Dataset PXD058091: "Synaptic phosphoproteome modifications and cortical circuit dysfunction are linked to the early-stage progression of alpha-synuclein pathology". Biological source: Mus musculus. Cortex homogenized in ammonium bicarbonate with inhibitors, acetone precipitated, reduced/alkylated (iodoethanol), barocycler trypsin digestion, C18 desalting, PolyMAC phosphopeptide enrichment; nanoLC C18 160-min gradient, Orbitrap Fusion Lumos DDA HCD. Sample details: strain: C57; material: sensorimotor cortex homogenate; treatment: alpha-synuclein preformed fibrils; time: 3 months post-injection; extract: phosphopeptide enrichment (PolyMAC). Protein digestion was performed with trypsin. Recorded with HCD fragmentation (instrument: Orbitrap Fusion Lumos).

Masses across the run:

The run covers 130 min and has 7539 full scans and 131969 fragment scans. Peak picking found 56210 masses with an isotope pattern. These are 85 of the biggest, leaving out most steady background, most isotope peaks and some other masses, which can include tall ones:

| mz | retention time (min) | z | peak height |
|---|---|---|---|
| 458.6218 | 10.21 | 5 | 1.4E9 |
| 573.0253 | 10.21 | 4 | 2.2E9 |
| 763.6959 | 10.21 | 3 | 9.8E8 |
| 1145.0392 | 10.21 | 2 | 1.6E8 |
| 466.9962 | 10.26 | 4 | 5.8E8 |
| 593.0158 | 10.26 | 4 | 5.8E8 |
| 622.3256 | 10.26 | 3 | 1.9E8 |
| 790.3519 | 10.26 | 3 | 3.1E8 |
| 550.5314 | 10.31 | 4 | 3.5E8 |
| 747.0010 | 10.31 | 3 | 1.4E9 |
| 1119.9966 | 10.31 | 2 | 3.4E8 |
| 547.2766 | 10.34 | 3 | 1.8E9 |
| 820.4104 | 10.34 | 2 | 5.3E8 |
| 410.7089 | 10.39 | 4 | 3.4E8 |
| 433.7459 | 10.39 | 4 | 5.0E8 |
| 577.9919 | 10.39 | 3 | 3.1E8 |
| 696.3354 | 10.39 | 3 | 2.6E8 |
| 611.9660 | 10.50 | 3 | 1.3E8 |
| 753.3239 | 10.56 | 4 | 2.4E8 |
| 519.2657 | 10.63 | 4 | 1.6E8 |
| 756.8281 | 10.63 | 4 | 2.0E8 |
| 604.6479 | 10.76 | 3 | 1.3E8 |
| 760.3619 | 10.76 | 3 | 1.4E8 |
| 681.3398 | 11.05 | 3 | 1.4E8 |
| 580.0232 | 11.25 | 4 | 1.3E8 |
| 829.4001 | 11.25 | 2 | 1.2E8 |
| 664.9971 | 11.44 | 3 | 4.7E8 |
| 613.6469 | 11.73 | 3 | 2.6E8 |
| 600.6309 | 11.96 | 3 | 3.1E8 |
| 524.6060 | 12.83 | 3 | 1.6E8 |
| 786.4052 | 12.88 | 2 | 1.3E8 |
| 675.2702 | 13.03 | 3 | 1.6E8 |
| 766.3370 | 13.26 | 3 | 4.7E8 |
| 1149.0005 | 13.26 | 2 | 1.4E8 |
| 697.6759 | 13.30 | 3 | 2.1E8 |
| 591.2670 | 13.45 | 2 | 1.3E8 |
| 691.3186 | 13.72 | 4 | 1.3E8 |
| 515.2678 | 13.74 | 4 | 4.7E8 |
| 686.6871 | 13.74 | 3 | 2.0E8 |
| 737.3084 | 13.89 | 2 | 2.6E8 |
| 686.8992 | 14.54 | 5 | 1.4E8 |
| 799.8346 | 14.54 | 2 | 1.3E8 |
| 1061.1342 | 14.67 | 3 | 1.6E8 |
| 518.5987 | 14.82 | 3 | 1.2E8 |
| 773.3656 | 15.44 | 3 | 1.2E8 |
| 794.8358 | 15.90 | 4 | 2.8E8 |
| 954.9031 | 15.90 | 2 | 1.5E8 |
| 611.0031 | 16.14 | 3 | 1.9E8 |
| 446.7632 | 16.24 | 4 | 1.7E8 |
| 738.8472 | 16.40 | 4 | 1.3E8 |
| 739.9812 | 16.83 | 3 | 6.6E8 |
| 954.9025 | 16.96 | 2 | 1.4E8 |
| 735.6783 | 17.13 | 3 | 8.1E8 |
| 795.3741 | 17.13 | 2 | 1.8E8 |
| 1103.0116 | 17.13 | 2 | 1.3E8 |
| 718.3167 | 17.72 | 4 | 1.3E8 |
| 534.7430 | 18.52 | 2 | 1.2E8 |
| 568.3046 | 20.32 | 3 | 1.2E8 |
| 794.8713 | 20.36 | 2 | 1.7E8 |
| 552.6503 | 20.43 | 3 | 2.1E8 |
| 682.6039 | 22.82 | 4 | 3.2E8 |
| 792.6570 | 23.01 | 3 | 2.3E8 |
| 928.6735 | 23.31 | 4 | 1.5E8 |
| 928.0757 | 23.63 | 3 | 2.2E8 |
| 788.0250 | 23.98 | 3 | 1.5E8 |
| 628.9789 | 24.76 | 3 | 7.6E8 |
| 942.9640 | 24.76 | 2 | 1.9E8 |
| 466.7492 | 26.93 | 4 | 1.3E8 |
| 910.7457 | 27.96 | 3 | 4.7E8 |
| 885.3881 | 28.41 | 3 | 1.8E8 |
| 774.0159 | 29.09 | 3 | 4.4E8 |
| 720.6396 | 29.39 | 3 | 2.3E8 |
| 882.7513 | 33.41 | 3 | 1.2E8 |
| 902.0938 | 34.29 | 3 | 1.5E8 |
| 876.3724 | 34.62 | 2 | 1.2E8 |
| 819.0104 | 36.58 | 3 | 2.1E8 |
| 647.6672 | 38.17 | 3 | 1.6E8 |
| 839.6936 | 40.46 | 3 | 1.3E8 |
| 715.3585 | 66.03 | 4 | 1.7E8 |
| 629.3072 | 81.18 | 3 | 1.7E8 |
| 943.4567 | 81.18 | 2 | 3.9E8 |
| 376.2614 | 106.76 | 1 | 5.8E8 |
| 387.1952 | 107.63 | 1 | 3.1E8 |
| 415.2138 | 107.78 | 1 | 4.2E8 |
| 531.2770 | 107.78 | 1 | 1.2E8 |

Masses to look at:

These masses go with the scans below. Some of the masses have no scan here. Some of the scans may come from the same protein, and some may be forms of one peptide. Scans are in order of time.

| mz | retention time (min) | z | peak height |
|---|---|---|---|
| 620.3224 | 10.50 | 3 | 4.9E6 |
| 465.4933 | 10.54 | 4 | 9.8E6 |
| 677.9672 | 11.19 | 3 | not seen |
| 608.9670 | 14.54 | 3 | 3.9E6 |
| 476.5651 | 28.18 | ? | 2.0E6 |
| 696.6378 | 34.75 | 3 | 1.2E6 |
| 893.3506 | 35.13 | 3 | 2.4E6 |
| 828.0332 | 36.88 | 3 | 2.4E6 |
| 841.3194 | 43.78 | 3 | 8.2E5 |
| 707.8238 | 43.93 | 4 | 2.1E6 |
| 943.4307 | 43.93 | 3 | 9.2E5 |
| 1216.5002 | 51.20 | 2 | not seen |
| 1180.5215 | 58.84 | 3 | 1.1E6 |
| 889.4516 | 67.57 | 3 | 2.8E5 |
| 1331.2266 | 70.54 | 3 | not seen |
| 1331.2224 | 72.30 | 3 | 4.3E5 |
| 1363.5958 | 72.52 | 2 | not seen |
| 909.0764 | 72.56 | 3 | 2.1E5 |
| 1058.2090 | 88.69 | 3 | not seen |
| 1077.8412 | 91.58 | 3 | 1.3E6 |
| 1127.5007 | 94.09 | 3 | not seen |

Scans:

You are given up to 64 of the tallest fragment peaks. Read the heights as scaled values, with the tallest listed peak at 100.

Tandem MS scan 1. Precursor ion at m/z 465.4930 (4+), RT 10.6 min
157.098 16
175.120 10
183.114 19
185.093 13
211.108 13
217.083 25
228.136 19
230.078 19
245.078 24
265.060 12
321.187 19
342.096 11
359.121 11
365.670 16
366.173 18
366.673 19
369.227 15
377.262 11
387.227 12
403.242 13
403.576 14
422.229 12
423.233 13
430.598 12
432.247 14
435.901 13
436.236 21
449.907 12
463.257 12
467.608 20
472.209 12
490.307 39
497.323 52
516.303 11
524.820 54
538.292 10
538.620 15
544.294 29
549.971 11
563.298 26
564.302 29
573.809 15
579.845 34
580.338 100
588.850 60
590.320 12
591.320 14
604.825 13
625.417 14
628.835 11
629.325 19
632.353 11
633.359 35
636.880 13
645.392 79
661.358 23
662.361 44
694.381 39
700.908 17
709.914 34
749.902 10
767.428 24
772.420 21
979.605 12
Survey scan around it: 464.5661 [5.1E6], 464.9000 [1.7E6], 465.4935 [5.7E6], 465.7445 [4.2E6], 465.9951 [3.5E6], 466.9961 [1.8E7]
Hits:
1. LNDELQS(ph)PEKKPRPK (confidence 99%)
Source protein: 480-kDa ankyrinG (Ank3, W6PPR4)
Fragment annotation: 211.108 = b2-NH3; 228.136 = b2; 359.121 = internal NDE; 377.262 = y6++; 463.257 = y11+++; 472.209 = b4; 490.307 = y8++; 497.323 = y4; 524.820 = y9-H3PO4++; 573.809 = y9++; 588.850 = y10-H3PO4++; 625.417 = y5; 628.835 = y10-H2O++; 629.325 = y10-NH3++; 645.392 = y11-H3PO4++; 694.381 = y11++; 709.914 = y12-H3PO4++; 749.902 = y12-H2O++; 767.428 = y13-H3PO4++; 979.605 = y8

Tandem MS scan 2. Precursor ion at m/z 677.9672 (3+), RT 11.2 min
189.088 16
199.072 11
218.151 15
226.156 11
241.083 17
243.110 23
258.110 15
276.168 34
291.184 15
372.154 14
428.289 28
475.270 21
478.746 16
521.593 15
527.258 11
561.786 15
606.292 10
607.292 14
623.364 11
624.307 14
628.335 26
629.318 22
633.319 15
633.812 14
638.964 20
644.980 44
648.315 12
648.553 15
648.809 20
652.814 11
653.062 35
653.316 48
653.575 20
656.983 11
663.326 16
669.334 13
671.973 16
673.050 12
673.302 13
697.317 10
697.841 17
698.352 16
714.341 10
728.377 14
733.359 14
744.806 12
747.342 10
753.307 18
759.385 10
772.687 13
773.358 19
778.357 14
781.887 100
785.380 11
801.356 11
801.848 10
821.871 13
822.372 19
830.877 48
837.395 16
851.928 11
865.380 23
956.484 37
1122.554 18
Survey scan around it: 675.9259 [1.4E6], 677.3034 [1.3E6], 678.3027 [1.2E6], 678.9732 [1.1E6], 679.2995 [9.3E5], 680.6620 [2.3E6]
Hits:
1. GGQEPAGAGSPS(ph)PPEDRNTK (confidence 85%)
2. GGQEPAGAGS(ph)PSPPEDRNTK (confidence 5%)
Source protein: Protocadherin 1 (Pcdh1, F7BJK1)
Fragment annotation, assuming the first: 243.110 = b3; 372.154 = b4; 478.746 = y8++; 561.786 = y10-H3PO4++; 633.812 = y12-H3PO4++; 669.334 = y13-H3PO4++; 697.841 = y14-H3PO4++; 733.359 = y15-H3PO4++; 781.887 = y16-H3PO4++; 821.871 = y16-H2O++; 822.372 = y16-H2O++ 13C; 830.877 = y16++; 956.484 = y8; 1122.554 = y10-H3PO4

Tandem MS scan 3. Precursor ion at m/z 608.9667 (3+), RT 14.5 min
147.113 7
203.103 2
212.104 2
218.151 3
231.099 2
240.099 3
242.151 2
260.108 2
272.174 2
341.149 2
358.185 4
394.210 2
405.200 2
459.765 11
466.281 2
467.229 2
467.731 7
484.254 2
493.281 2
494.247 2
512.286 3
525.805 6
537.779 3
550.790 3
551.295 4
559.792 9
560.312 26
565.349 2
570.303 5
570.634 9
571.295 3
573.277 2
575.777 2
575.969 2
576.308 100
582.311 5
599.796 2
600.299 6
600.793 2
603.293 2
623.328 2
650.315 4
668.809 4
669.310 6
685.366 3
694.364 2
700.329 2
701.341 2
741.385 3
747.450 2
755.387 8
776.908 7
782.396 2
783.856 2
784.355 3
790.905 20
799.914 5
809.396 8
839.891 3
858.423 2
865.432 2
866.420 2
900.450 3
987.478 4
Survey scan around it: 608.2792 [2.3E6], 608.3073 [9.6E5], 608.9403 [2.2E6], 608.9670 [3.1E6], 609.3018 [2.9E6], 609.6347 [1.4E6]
Hits:
1. SNRPVS(ph)ADGNYRPLAK (confidence 99%)
Source protein: Pericentriolar material 1 protein (Pcm1, Q9R0L6)
Fragment annotation: 147.113 = y1; 218.151 = y2; 358.185 = b3; 405.200 = b8-H3PO4++; 459.765 = y8++; 576.308 = parent-H3PO4+++; 603.293 = parent-NH3+++; 623.328 = b6-H3PO4; 650.315 = b12-H3PO4++; 685.366 = y13-H3PO4++; 694.364 = b7-H3PO4; 747.450 = y6; 755.387 = b14-H3PO4++; 790.905 = b15-H3PO4++; 809.396 = b8-H3PO4; 839.891 = b15++; 866.420 = b9-H3PO4

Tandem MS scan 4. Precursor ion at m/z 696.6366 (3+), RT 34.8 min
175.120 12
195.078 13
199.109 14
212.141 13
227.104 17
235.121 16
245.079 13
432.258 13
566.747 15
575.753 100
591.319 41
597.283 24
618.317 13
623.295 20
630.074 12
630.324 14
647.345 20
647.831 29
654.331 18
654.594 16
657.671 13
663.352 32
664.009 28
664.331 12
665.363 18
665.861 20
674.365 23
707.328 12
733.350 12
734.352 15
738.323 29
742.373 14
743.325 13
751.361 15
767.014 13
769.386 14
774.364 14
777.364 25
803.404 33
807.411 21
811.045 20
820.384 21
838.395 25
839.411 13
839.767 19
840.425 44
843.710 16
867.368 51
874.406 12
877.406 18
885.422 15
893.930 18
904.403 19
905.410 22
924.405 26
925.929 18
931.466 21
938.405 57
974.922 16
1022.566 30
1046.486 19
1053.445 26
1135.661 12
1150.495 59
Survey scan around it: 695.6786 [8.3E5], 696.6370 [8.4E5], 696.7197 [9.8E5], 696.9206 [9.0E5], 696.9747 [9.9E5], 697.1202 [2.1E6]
Hits:
1. RSS(ph)LVDEAPEDEEFEQK (confidence 55%)
2. RS(ph)SLVDEAPEDEEFEQK (confidence 35%)
Source protein: Pericentriolar material 1 protein (Pcm1, Q9R0L6)
Fragment annotation, assuming the first: 566.747 = y9-H2O++; 575.753 = y9++; 623.295 = b5; 738.323 = b6; 769.386 = b7-H3PO4; 840.425 = b8-H3PO4; 867.368 = b7; 924.405 = y7; 938.405 = b8; 1053.445 = y8; 1150.495 = y9

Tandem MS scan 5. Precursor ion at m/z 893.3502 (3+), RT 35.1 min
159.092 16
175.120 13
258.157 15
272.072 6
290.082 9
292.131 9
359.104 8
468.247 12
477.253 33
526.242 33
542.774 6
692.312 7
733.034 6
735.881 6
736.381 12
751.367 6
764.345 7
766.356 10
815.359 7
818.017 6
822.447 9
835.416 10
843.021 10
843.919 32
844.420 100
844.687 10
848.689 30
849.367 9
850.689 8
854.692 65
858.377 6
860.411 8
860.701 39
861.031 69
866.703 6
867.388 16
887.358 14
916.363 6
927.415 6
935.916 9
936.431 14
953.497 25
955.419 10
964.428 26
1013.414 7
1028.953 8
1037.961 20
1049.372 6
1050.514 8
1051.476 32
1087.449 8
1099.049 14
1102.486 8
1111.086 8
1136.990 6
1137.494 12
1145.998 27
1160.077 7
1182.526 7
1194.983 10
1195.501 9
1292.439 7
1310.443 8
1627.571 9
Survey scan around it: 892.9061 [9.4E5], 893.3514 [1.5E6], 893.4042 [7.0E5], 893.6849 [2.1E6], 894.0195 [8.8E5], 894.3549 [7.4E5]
Hits:
1. EC(cam)SEFGHSDTC(cam)WMPGQSS(ph)PSRR (confidence 80%)
2. EC(cam)SEFGHSDTC(cam)WMPGQS(ph)SPSRR (confidence 15%)
Source protein: Protocadherin 1 (Pcdh1, F7BJK1)
Fragment annotation, assuming the first: 159.092 = imm W; 175.120 = y1; 258.157 = y4++; 272.072 = b2-H2O; 290.082 = b2; 359.104 = b3-H2O; 477.253 = y9-H3PO4++; 526.242 = y9++; 542.774 = y10-H3PO4++; 766.356 = y13-H3PO4++; 860.701 = parent-H3PO4+++; 861.031 = parent-H3PO4+++ 13C; 867.388 = y15-H3PO4++; 887.358 = parent-H2O+++; 916.363 = y15++; 935.916 = y16-H3PO4++; 953.497 = y9-H3PO4; 964.428 = y17-H3PO4++; 1013.414 = y17++; 1037.961 = y18-H3PO4++; 1049.372 = b9; 1051.476 = y9; 1102.486 = y19-H3PO4++; 1145.998 = y20-H3PO4++; 1182.526 = y10; 1194.983 = y20++; 1292.439 = b11-H2O; 1310.443 = b11; 1627.571 = b13

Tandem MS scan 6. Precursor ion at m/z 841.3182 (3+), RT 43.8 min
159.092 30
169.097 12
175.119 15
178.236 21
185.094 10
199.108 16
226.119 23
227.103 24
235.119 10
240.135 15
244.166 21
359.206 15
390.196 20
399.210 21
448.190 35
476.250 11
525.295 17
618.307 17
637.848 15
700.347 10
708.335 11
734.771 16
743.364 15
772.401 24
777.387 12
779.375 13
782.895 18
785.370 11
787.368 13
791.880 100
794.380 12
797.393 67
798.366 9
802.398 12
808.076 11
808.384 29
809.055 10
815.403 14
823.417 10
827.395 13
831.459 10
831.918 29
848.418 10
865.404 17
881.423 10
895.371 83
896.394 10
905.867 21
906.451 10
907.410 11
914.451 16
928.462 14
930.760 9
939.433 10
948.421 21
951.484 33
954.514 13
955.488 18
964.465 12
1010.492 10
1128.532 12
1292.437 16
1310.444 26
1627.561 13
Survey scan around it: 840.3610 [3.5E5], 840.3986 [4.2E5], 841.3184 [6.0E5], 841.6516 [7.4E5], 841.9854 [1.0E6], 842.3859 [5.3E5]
Hits:
1. EC(cam)SEFGHSDTC(cam)WMPGQSS(ph)PSR (confidence 70%)
2. EC(cam)SEFGHSDTC(cam)WMPGQS(ph)SPSR (confidence 15%)
Source protein: Protocadherin 1 (Pcdh1, F7BJK1)
Fragment annotation, assuming the first: 159.092 = imm W; 175.119 = y1; 359.206 = y3; 448.190 = y8++; 700.347 = y7-H3PO4; 797.393 = y8-H3PO4; 895.371 = y8; 1292.437 = b11-H2O; 1310.444 = b11; 1627.561 = b13

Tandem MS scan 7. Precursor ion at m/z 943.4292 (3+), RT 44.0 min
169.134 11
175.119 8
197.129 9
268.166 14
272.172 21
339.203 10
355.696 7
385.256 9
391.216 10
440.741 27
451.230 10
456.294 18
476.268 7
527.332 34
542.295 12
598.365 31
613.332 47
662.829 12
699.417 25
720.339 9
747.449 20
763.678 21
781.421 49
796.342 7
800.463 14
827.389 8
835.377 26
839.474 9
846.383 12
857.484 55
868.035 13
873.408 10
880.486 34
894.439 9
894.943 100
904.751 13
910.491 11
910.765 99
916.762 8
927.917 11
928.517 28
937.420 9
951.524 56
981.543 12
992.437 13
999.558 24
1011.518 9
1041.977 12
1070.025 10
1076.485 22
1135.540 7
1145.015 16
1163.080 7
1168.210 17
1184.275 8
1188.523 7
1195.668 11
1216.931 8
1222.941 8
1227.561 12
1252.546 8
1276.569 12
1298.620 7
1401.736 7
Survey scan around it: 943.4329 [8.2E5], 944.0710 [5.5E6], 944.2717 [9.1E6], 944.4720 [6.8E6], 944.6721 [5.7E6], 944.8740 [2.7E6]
Hits:
1. LLSQHS(ph)VEYHDDELSDLRGESYR (confidence 95%)
Source protein: 480-kDa ankyrinG (Ank3, W6PPR4)
Fragment annotation: 175.119 = y1; 440.741 = y7++; 662.829 = y11++; 720.339 = y12++; 827.389 = b7-H2O; 846.383 = y14++; 868.035 = y21+++; 910.765 = parent-H3PO4+++; 927.917 = y15++; 937.420 = parent-H2O+++; 992.437 = y16++; 1041.977 = y17++; 1076.485 = y18-H3PO4++; 1145.015 = y19-H3PO4++; 1252.546 = y21-H3PO4++

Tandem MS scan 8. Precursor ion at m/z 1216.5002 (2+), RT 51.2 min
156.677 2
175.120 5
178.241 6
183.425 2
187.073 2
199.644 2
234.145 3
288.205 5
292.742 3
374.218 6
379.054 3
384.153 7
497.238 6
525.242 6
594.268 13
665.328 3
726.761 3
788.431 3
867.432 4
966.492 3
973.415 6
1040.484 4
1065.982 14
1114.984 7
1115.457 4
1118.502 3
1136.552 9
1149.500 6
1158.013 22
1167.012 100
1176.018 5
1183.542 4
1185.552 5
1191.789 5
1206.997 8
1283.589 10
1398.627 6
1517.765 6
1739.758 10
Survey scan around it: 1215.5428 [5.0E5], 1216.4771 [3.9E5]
Hits:
1. SDKGHS(ph)PEDDWTEFSSEEIR selected as M+1 (confidence 90%)
Source protein: 480-kDa ankyrinG (Ank3, W6PPR4)
Fragment annotation: 175.120 = y1; 288.205 = y2; 525.242 = b5; 594.268 = b6-H3PO4; 867.432 = y7; 973.415 = y16-H3PO4++; 1065.982 = y18-H3PO4++; 1114.984 = y18++; 1167.012 = parent-H3PO4++; 1206.997 = parent-H2O++; 1283.589 = y10; 1398.627 = y11; 1739.758 = y14

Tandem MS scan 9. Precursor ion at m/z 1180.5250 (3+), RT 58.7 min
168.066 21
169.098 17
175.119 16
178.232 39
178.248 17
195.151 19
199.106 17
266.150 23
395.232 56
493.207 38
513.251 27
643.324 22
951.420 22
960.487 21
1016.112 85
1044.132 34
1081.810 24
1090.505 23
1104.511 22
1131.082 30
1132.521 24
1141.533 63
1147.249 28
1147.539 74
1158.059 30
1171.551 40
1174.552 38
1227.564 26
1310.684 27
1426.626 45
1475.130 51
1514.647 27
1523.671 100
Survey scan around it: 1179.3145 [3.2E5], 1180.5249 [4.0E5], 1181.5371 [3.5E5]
Hits:
1. T(ph)PLTPPPASGTSSNTDVC(cam)SVFDSDHSASPFHSR selected as M+1 (confidence 30%)
2. TPLT(ph)PPPASGTSSNTDVC(cam)SVFDSDHSASPFHSR selected as M+1 (confidence 30%)
Source protein: Son of sevenless homolog 1 (Sos1, Q62245), if the peptide is right
Fragment annotation, assuming the first: 169.098 = internal PA; 175.119 = y1; 199.106 = internal TP; 266.150 = internal PPA; 395.232 = b4-H3PO4; 493.207 = b4; 513.251 = y9++; 643.324 = y5; 1147.539 = parent-H3PO4+++; 1227.564 = y11; 1426.626 = y27++; 1475.130 = y28++; 1514.647 = y29-H2O++; 1523.671 = y29++

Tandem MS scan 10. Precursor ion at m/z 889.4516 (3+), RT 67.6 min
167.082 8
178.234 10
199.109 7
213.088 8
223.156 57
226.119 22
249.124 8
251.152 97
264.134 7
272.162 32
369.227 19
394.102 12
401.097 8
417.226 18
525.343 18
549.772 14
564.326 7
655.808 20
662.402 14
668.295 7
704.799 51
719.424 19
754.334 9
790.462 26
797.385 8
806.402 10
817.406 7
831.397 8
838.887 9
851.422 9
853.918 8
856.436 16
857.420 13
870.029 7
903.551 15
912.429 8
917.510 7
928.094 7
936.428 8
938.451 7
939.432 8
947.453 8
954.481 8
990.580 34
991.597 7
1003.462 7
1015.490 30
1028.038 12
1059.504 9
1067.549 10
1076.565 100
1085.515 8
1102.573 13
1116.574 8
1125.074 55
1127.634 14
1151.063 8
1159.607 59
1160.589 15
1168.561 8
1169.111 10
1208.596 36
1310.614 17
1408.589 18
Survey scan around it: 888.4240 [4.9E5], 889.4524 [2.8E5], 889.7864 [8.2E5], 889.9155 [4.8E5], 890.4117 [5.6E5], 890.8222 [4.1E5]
Hits:
1. HLPS(ph)PPLTQEMDLHSIAGPPVPPR (confidence 90%)
Source protein: Son of sevenless homolog 1 (Sos1, Q62245)
Fragment annotation: 223.156 = a2; 226.119 = internal AGP; 251.152 = b2; 272.162 = internal SIA; 369.227 = y3; 417.226 = b4-H3PO4; 564.326 = y11++; 662.402 = y6; 719.424 = y7; 790.462 = y8; 838.887 = b14++; 903.551 = y9; 990.580 = y10; 1028.038 = y19++; 1076.565 = y20++; 1127.634 = y11; 1151.063 = y21-H2O++; 1159.607 = y22-H3PO4++; 1208.596 = y22++

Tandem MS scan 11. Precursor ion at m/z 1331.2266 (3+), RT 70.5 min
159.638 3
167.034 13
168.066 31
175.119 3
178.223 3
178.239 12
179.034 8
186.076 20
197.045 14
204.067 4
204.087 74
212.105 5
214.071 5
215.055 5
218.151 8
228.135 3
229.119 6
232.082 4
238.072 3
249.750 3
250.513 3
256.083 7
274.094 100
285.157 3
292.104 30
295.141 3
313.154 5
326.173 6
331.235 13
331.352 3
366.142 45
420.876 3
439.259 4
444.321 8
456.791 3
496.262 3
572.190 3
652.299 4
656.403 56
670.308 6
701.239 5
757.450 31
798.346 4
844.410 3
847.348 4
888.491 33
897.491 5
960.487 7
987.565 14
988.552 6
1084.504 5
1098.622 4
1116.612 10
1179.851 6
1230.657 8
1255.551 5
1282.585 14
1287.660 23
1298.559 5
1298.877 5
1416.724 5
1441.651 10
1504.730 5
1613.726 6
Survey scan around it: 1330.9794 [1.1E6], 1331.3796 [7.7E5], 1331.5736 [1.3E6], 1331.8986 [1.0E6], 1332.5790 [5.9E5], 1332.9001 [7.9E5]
Hits:
1. IDEPNTPYHNM(ox)IGDDEDAYS(ph)DSEGNEVMTPDILAK (confidence 60%)
2. IDEPNTPYHNM(ox)IGDDEDAYSDS(ph)EGNEVMTPDILAK (confidence 30%)
Source protein: Protein phosphatase inhibitor 2 (Ppp1r2, Q9DCL8)
Fragment annotation, assuming the first: 218.151 = y2; 229.119 = b2; 295.141 = internal PNT-H2O; 313.154 = internal PNT; 326.173 = internal PDI; 331.235 = y3; 439.259 = internal PDIL; 444.321 = y4; 652.299 = b6-H2O; 656.403 = y6; 670.308 = b6; 757.450 = y7; 798.346 = b14-H2O++; 844.410 = y16-H3PO4++; 888.491 = y8; 987.565 = y9; 1116.612 = y10; 1230.657 = y11; 1287.660 = y12; 1298.559 = parent-H3PO4+++; 1416.724 = y13; 1441.651 = b12

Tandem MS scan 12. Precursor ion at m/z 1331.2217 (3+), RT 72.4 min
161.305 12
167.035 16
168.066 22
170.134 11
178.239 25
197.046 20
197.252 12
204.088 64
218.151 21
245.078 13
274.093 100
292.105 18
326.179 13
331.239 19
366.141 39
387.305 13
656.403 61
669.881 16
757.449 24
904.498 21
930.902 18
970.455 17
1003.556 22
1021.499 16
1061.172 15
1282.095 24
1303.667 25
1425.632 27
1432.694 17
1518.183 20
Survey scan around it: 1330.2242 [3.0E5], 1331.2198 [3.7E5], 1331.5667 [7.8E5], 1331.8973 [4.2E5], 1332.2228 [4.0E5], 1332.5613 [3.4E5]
Hits:
1. IDEPNT(ph)PYHNMIGDDEDAYSDSEGNEVM(ox)TPDILAK (confidence 35%)
2. IDEPNTPYHNMIGDDEDAYS(ph)DSEGNEVM(ox)TPDILAK (confidence 15%)
3. IDEPNTPYHNMIGDDEDAYSDS(ph)EGNEVM(ox)TPDILAK (confidence 5%)
Source protein: Protein phosphatase inhibitor 2 (Ppp1r2, Q9DCL8), if the peptide is right
Fragment annotation, assuming the first: 218.151 = y2; 331.239 = y3; 656.403 = y6; 757.449 = y7; 904.498 = y8; 1003.556 = y9; 1303.667 = y12; 1432.694 = y13

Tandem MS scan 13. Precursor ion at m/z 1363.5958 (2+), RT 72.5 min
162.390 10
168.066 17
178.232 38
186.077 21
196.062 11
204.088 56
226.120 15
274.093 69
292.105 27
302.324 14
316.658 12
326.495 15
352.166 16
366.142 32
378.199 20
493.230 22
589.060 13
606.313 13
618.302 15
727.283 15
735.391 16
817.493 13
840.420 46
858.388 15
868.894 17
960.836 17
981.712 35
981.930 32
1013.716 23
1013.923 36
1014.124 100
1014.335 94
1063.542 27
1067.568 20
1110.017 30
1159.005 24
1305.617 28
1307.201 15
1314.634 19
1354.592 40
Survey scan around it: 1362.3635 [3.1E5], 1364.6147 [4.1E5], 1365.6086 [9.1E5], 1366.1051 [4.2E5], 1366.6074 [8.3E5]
Hits:
1. QPPSPQGS(ph)PEDDTLEQVSFLDSSGK selected as M+1 (confidence 20%)
2. QPPS(ph)PQ(deam)GSPEDDTLEQVSFLDSSGK (confidence 15%)
3. QPPSPQGSPEDDT(ph)LEQVSFLDSSGK selected as M+1 (confidence 10%)
4. QPPSPQGSPEDDTLEQVS(ph)FLDSSGK selected as M+1 (confidence 5%)
Source protein: 480-kDa ankyrinG (Ank3, W6PPR4), if the peptide is right
Fragment annotation, assuming the first: 226.120 = b2; 378.199 = y4; 493.230 = y5; 606.313 = y6; 618.302 = b6-NH3; 840.420 = y8; 1354.592 = parent-NH3++

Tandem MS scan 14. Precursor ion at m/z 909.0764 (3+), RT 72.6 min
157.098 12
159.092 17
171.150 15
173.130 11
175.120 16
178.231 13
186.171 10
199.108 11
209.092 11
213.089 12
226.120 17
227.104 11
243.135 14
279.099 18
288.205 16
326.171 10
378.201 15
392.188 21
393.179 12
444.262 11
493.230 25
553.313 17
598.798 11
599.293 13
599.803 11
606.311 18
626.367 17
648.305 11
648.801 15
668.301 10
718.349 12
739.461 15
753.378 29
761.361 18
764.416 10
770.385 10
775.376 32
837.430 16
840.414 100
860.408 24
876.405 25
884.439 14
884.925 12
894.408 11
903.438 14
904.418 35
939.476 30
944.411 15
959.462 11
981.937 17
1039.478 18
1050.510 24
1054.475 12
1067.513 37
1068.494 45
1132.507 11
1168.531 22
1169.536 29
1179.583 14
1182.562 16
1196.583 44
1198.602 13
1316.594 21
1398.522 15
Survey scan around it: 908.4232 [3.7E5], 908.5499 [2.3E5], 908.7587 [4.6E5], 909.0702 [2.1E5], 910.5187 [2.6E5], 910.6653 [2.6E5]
Hits:
1. QPPSPQGS(ph)PEDDTLEQVSFLDSSGK (confidence 75%)
2. QPPS(ph)PQGSPEDDTLEQVSFLDSSGK (confidence 10%)
Source protein: 480-kDa ankyrinG (Ank3, W6PPR4)
Fragment annotation, assuming the first: 209.092 = b2-NH3; 226.120 = b2; 378.201 = y4; 392.188 = b4-H2O; 393.179 = b4-NH3; 493.230 = y5; 598.798 = y11++; 606.311 = y6; 753.378 = y7; 761.361 = b8-H3PO4; 840.414 = y8; 876.405 = parent-H3PO4+++; 939.476 = y9; 1050.510 = y10-NH3; 1196.583 = y11; 1398.522 = b13-H2O

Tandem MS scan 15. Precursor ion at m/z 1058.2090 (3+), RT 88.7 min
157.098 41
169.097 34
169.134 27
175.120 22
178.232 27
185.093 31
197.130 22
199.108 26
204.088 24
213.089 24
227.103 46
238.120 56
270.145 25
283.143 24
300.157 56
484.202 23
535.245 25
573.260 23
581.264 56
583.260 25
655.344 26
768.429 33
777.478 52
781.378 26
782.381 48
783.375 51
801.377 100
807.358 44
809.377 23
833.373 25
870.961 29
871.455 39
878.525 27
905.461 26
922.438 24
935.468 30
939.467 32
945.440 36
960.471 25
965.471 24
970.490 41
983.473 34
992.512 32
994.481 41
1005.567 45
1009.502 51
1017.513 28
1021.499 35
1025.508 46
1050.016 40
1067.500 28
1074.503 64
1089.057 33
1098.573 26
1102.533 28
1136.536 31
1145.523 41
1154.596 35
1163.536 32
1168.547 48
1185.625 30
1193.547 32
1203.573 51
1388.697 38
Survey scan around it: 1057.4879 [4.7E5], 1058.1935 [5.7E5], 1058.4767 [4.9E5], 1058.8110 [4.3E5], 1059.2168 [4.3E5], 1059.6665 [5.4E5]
Hits:
1. ADIVQQLLQQGAS(ph)PNAATTSGYTPLHLAAR (confidence 80%)
Source protein: 480-kDa ankyrinG (Ank3, W6PPR4), if the peptide is right
Fragment annotation: 175.120 = y1; 300.157 = b3; 655.344 = b6; 768.429 = b7; 777.478 = y7; 870.961 = y17++; 878.525 = y8

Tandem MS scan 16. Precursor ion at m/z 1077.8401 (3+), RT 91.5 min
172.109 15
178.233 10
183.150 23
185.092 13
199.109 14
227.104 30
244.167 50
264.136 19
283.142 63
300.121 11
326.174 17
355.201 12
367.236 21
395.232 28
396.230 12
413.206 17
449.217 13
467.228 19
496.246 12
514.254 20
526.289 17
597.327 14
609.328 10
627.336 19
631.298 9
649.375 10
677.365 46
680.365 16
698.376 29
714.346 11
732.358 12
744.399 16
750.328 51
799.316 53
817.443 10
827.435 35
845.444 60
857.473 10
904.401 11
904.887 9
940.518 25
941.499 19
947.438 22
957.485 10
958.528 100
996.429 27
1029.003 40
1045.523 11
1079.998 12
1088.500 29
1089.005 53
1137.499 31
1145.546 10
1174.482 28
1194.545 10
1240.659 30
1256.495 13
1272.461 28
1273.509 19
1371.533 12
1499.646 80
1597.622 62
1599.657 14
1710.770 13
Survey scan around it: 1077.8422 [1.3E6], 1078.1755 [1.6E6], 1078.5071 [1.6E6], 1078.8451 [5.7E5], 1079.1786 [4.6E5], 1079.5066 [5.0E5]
Hits:
1. TPDSLIAFIPGQPSPIPEVSEES(ph)EEEEPK (confidence 70%)
2. TPDSLIAFIPGQPSPIPEVS(ph)EESEEEEPK (confidence 20%)
Source protein: 480-kDa ankyrinG (Ank3, W6PPR4)
Fragment annotation, assuming the first: 185.092 = internal PS; 199.109 = b2; 227.104 = internal PE; 244.167 = y2; 283.142 = internal PGQ; 300.121 = internal PDS; 326.174 = internal PEV; 355.201 = y3-H2O; 395.232 = internal PSPI; 413.206 = internal PDSL; 467.228 = internal PGQPS; 496.246 = b5-H2O; 514.254 = b5; 526.289 = internal PDSLI; 597.327 = internal PDSLIA; 609.328 = b6-H2O; 627.336 = b6; 631.298 = y5; 680.365 = b7-H2O; 698.376 = b7; 750.328 = y13-H3PO4++; 799.316 = y13++; 827.435 = b8-H2O; 845.444 = b8; 940.518 = b9-H2O; 947.438 = y17-H3PO4++; 958.528 = b9; 996.429 = y17++; 1088.500 = y20-H3PO4++; 1089.005 = y20-H3PO4++ 13C; 1137.499 = y20++; 1174.482 = y10-H3PO4; 1240.659 = b12; 1272.461 = y10; 1371.533 = y11; 1499.646 = y13-H3PO4; 1597.622 = y13

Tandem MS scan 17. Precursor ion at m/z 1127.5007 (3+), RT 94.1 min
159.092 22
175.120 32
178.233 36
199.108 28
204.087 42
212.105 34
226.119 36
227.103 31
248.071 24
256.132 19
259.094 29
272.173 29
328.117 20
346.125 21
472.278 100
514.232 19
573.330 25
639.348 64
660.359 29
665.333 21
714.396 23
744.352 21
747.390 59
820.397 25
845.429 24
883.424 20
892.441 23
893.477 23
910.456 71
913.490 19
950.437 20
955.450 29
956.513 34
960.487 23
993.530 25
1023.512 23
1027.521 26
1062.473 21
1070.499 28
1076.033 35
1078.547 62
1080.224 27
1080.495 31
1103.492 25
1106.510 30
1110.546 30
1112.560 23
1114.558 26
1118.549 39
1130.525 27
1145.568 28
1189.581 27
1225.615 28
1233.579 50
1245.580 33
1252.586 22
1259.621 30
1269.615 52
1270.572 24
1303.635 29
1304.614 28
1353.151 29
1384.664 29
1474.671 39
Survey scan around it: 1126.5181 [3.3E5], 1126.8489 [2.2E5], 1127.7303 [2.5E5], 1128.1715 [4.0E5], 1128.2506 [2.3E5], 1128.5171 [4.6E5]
Hits:
1. IGFPETAEEELEEIAS(ph)ENSDSIYSSTPEVK (confidence 40%)
2. IGFPETAEEELEEIASENS(ph)DSIYSSTPEVK (confidence 35%)
3. IGFPETAEEELEEIASENSDS(ph)IYSSTPEVK (confidence 15%)
Source protein: Serine-threonine kinase receptor-associated protein (Strap, Q9Z1Z2)
Fragment annotation, assuming the first: 472.278 = y4; 573.330 = y5; 660.359 = y6; 747.390 = y7; 892.441 = y8-H2O; 910.456 = y8; 1103.492 = b10; 1474.671 = b13

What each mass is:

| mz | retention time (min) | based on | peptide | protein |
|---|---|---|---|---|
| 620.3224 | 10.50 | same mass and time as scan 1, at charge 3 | LNDELQS(ph)PEKKPRPK | Ank3 |
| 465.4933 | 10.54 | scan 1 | LNDELQS(ph)PEKKPRPK | Ank3 |
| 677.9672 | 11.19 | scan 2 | GGQEPAGAGSPS(ph)PPEDRNTK (site uncertain) | Pcdh1 |
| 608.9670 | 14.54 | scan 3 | SNRPVS(ph)ADGNYRPLAK | Pcm1 |
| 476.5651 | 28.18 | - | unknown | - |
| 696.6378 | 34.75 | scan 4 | RSS(ph)LVDEAPEDEEFEQK (site uncertain) | Pcm1 |
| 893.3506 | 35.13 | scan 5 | EC(cam)SEFGHSDTC(cam)WMPGQSS(ph)PSRR (site uncertain) | Pcdh1 |
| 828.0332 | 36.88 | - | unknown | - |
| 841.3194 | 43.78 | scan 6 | EC(cam)SEFGHSDTC(cam)WMPGQSS(ph)PSR (site uncertain) | Pcdh1 |
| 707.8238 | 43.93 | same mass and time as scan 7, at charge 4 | LLSQHS(ph)VEYHDDELSDLRGESYR | Ank3 |
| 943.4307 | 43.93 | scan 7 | LLSQHS(ph)VEYHDDELSDLRGESYR | Ank3 |
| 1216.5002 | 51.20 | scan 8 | SDKGHS(ph)PEDDWTEFSSEEIR selected as M+1 | Ank3 |
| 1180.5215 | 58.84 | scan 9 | T(ph)PLTPPPASGTSSNTDVC(cam)SVFDSDHSASPFHSR selected as M+1 (only a guess) | Sos1, if the peptide is right |
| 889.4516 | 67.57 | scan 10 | HLPS(ph)PPLTQEMDLHSIAGPPVPPR | Sos1 |
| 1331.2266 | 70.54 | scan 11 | IDEPNTPYHNM(ox)IGDDEDAYS(ph)DSEGNEVMTPDILAK (site uncertain) | Ppp1r2 |
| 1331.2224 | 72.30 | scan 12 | IDEPNT(ph)PYHNMIGDDEDAYSDSEGNEVM(ox)TPDILAK (only a guess) | Ppp1r2, if the peptide is right |
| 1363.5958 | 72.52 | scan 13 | QPPSPQGS(ph)PEDDTLEQVSFLDSSGK selected as M+1 (only a guess) | Ank3, if the peptide is right |
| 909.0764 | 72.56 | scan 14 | QPPSPQGS(ph)PEDDTLEQVSFLDSSGK (site uncertain) | Ank3 |
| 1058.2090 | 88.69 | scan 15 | ADIVQQLLQQGAS(ph)PNAATTSGYTPLHLAAR (uncertain) | Ank3, if the peptide is right |
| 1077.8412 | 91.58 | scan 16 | TPDSLIAFIPGQPSPIPEVSEES(ph)EEEEPK (site uncertain) | Ank3 |
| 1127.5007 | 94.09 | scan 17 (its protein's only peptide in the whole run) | IGFPETAEEELEEIAS(ph)ENSDSIYSSTPEVK (site uncertain) | Strap (rests on one peptide) |

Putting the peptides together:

- Scans 1, 7, 8, 14 and 16: 5 peptides of 480-kDa ankyrinG (Ank3, W6PPR4). These scans cover residues 1978-1997, 2430-2452, 2592-2606, 3120-3144 and 3165-3193 of its 4332 residues. Scans 13 and 15 may belong here too.
- Scans 2, 5 and 6: 3 peptides of Protocadherin 1 (Pcdh1, F7BJK1). These scans cover residues 962-983 and 1001-1020 of its 1077 residues.
- Scans 3 and 4: 2 peptides of Pericentriolar material 1 protein (Pcm1, Q9R0L6). These scans cover residues 643-659 and 952-967 of its 2025 residues.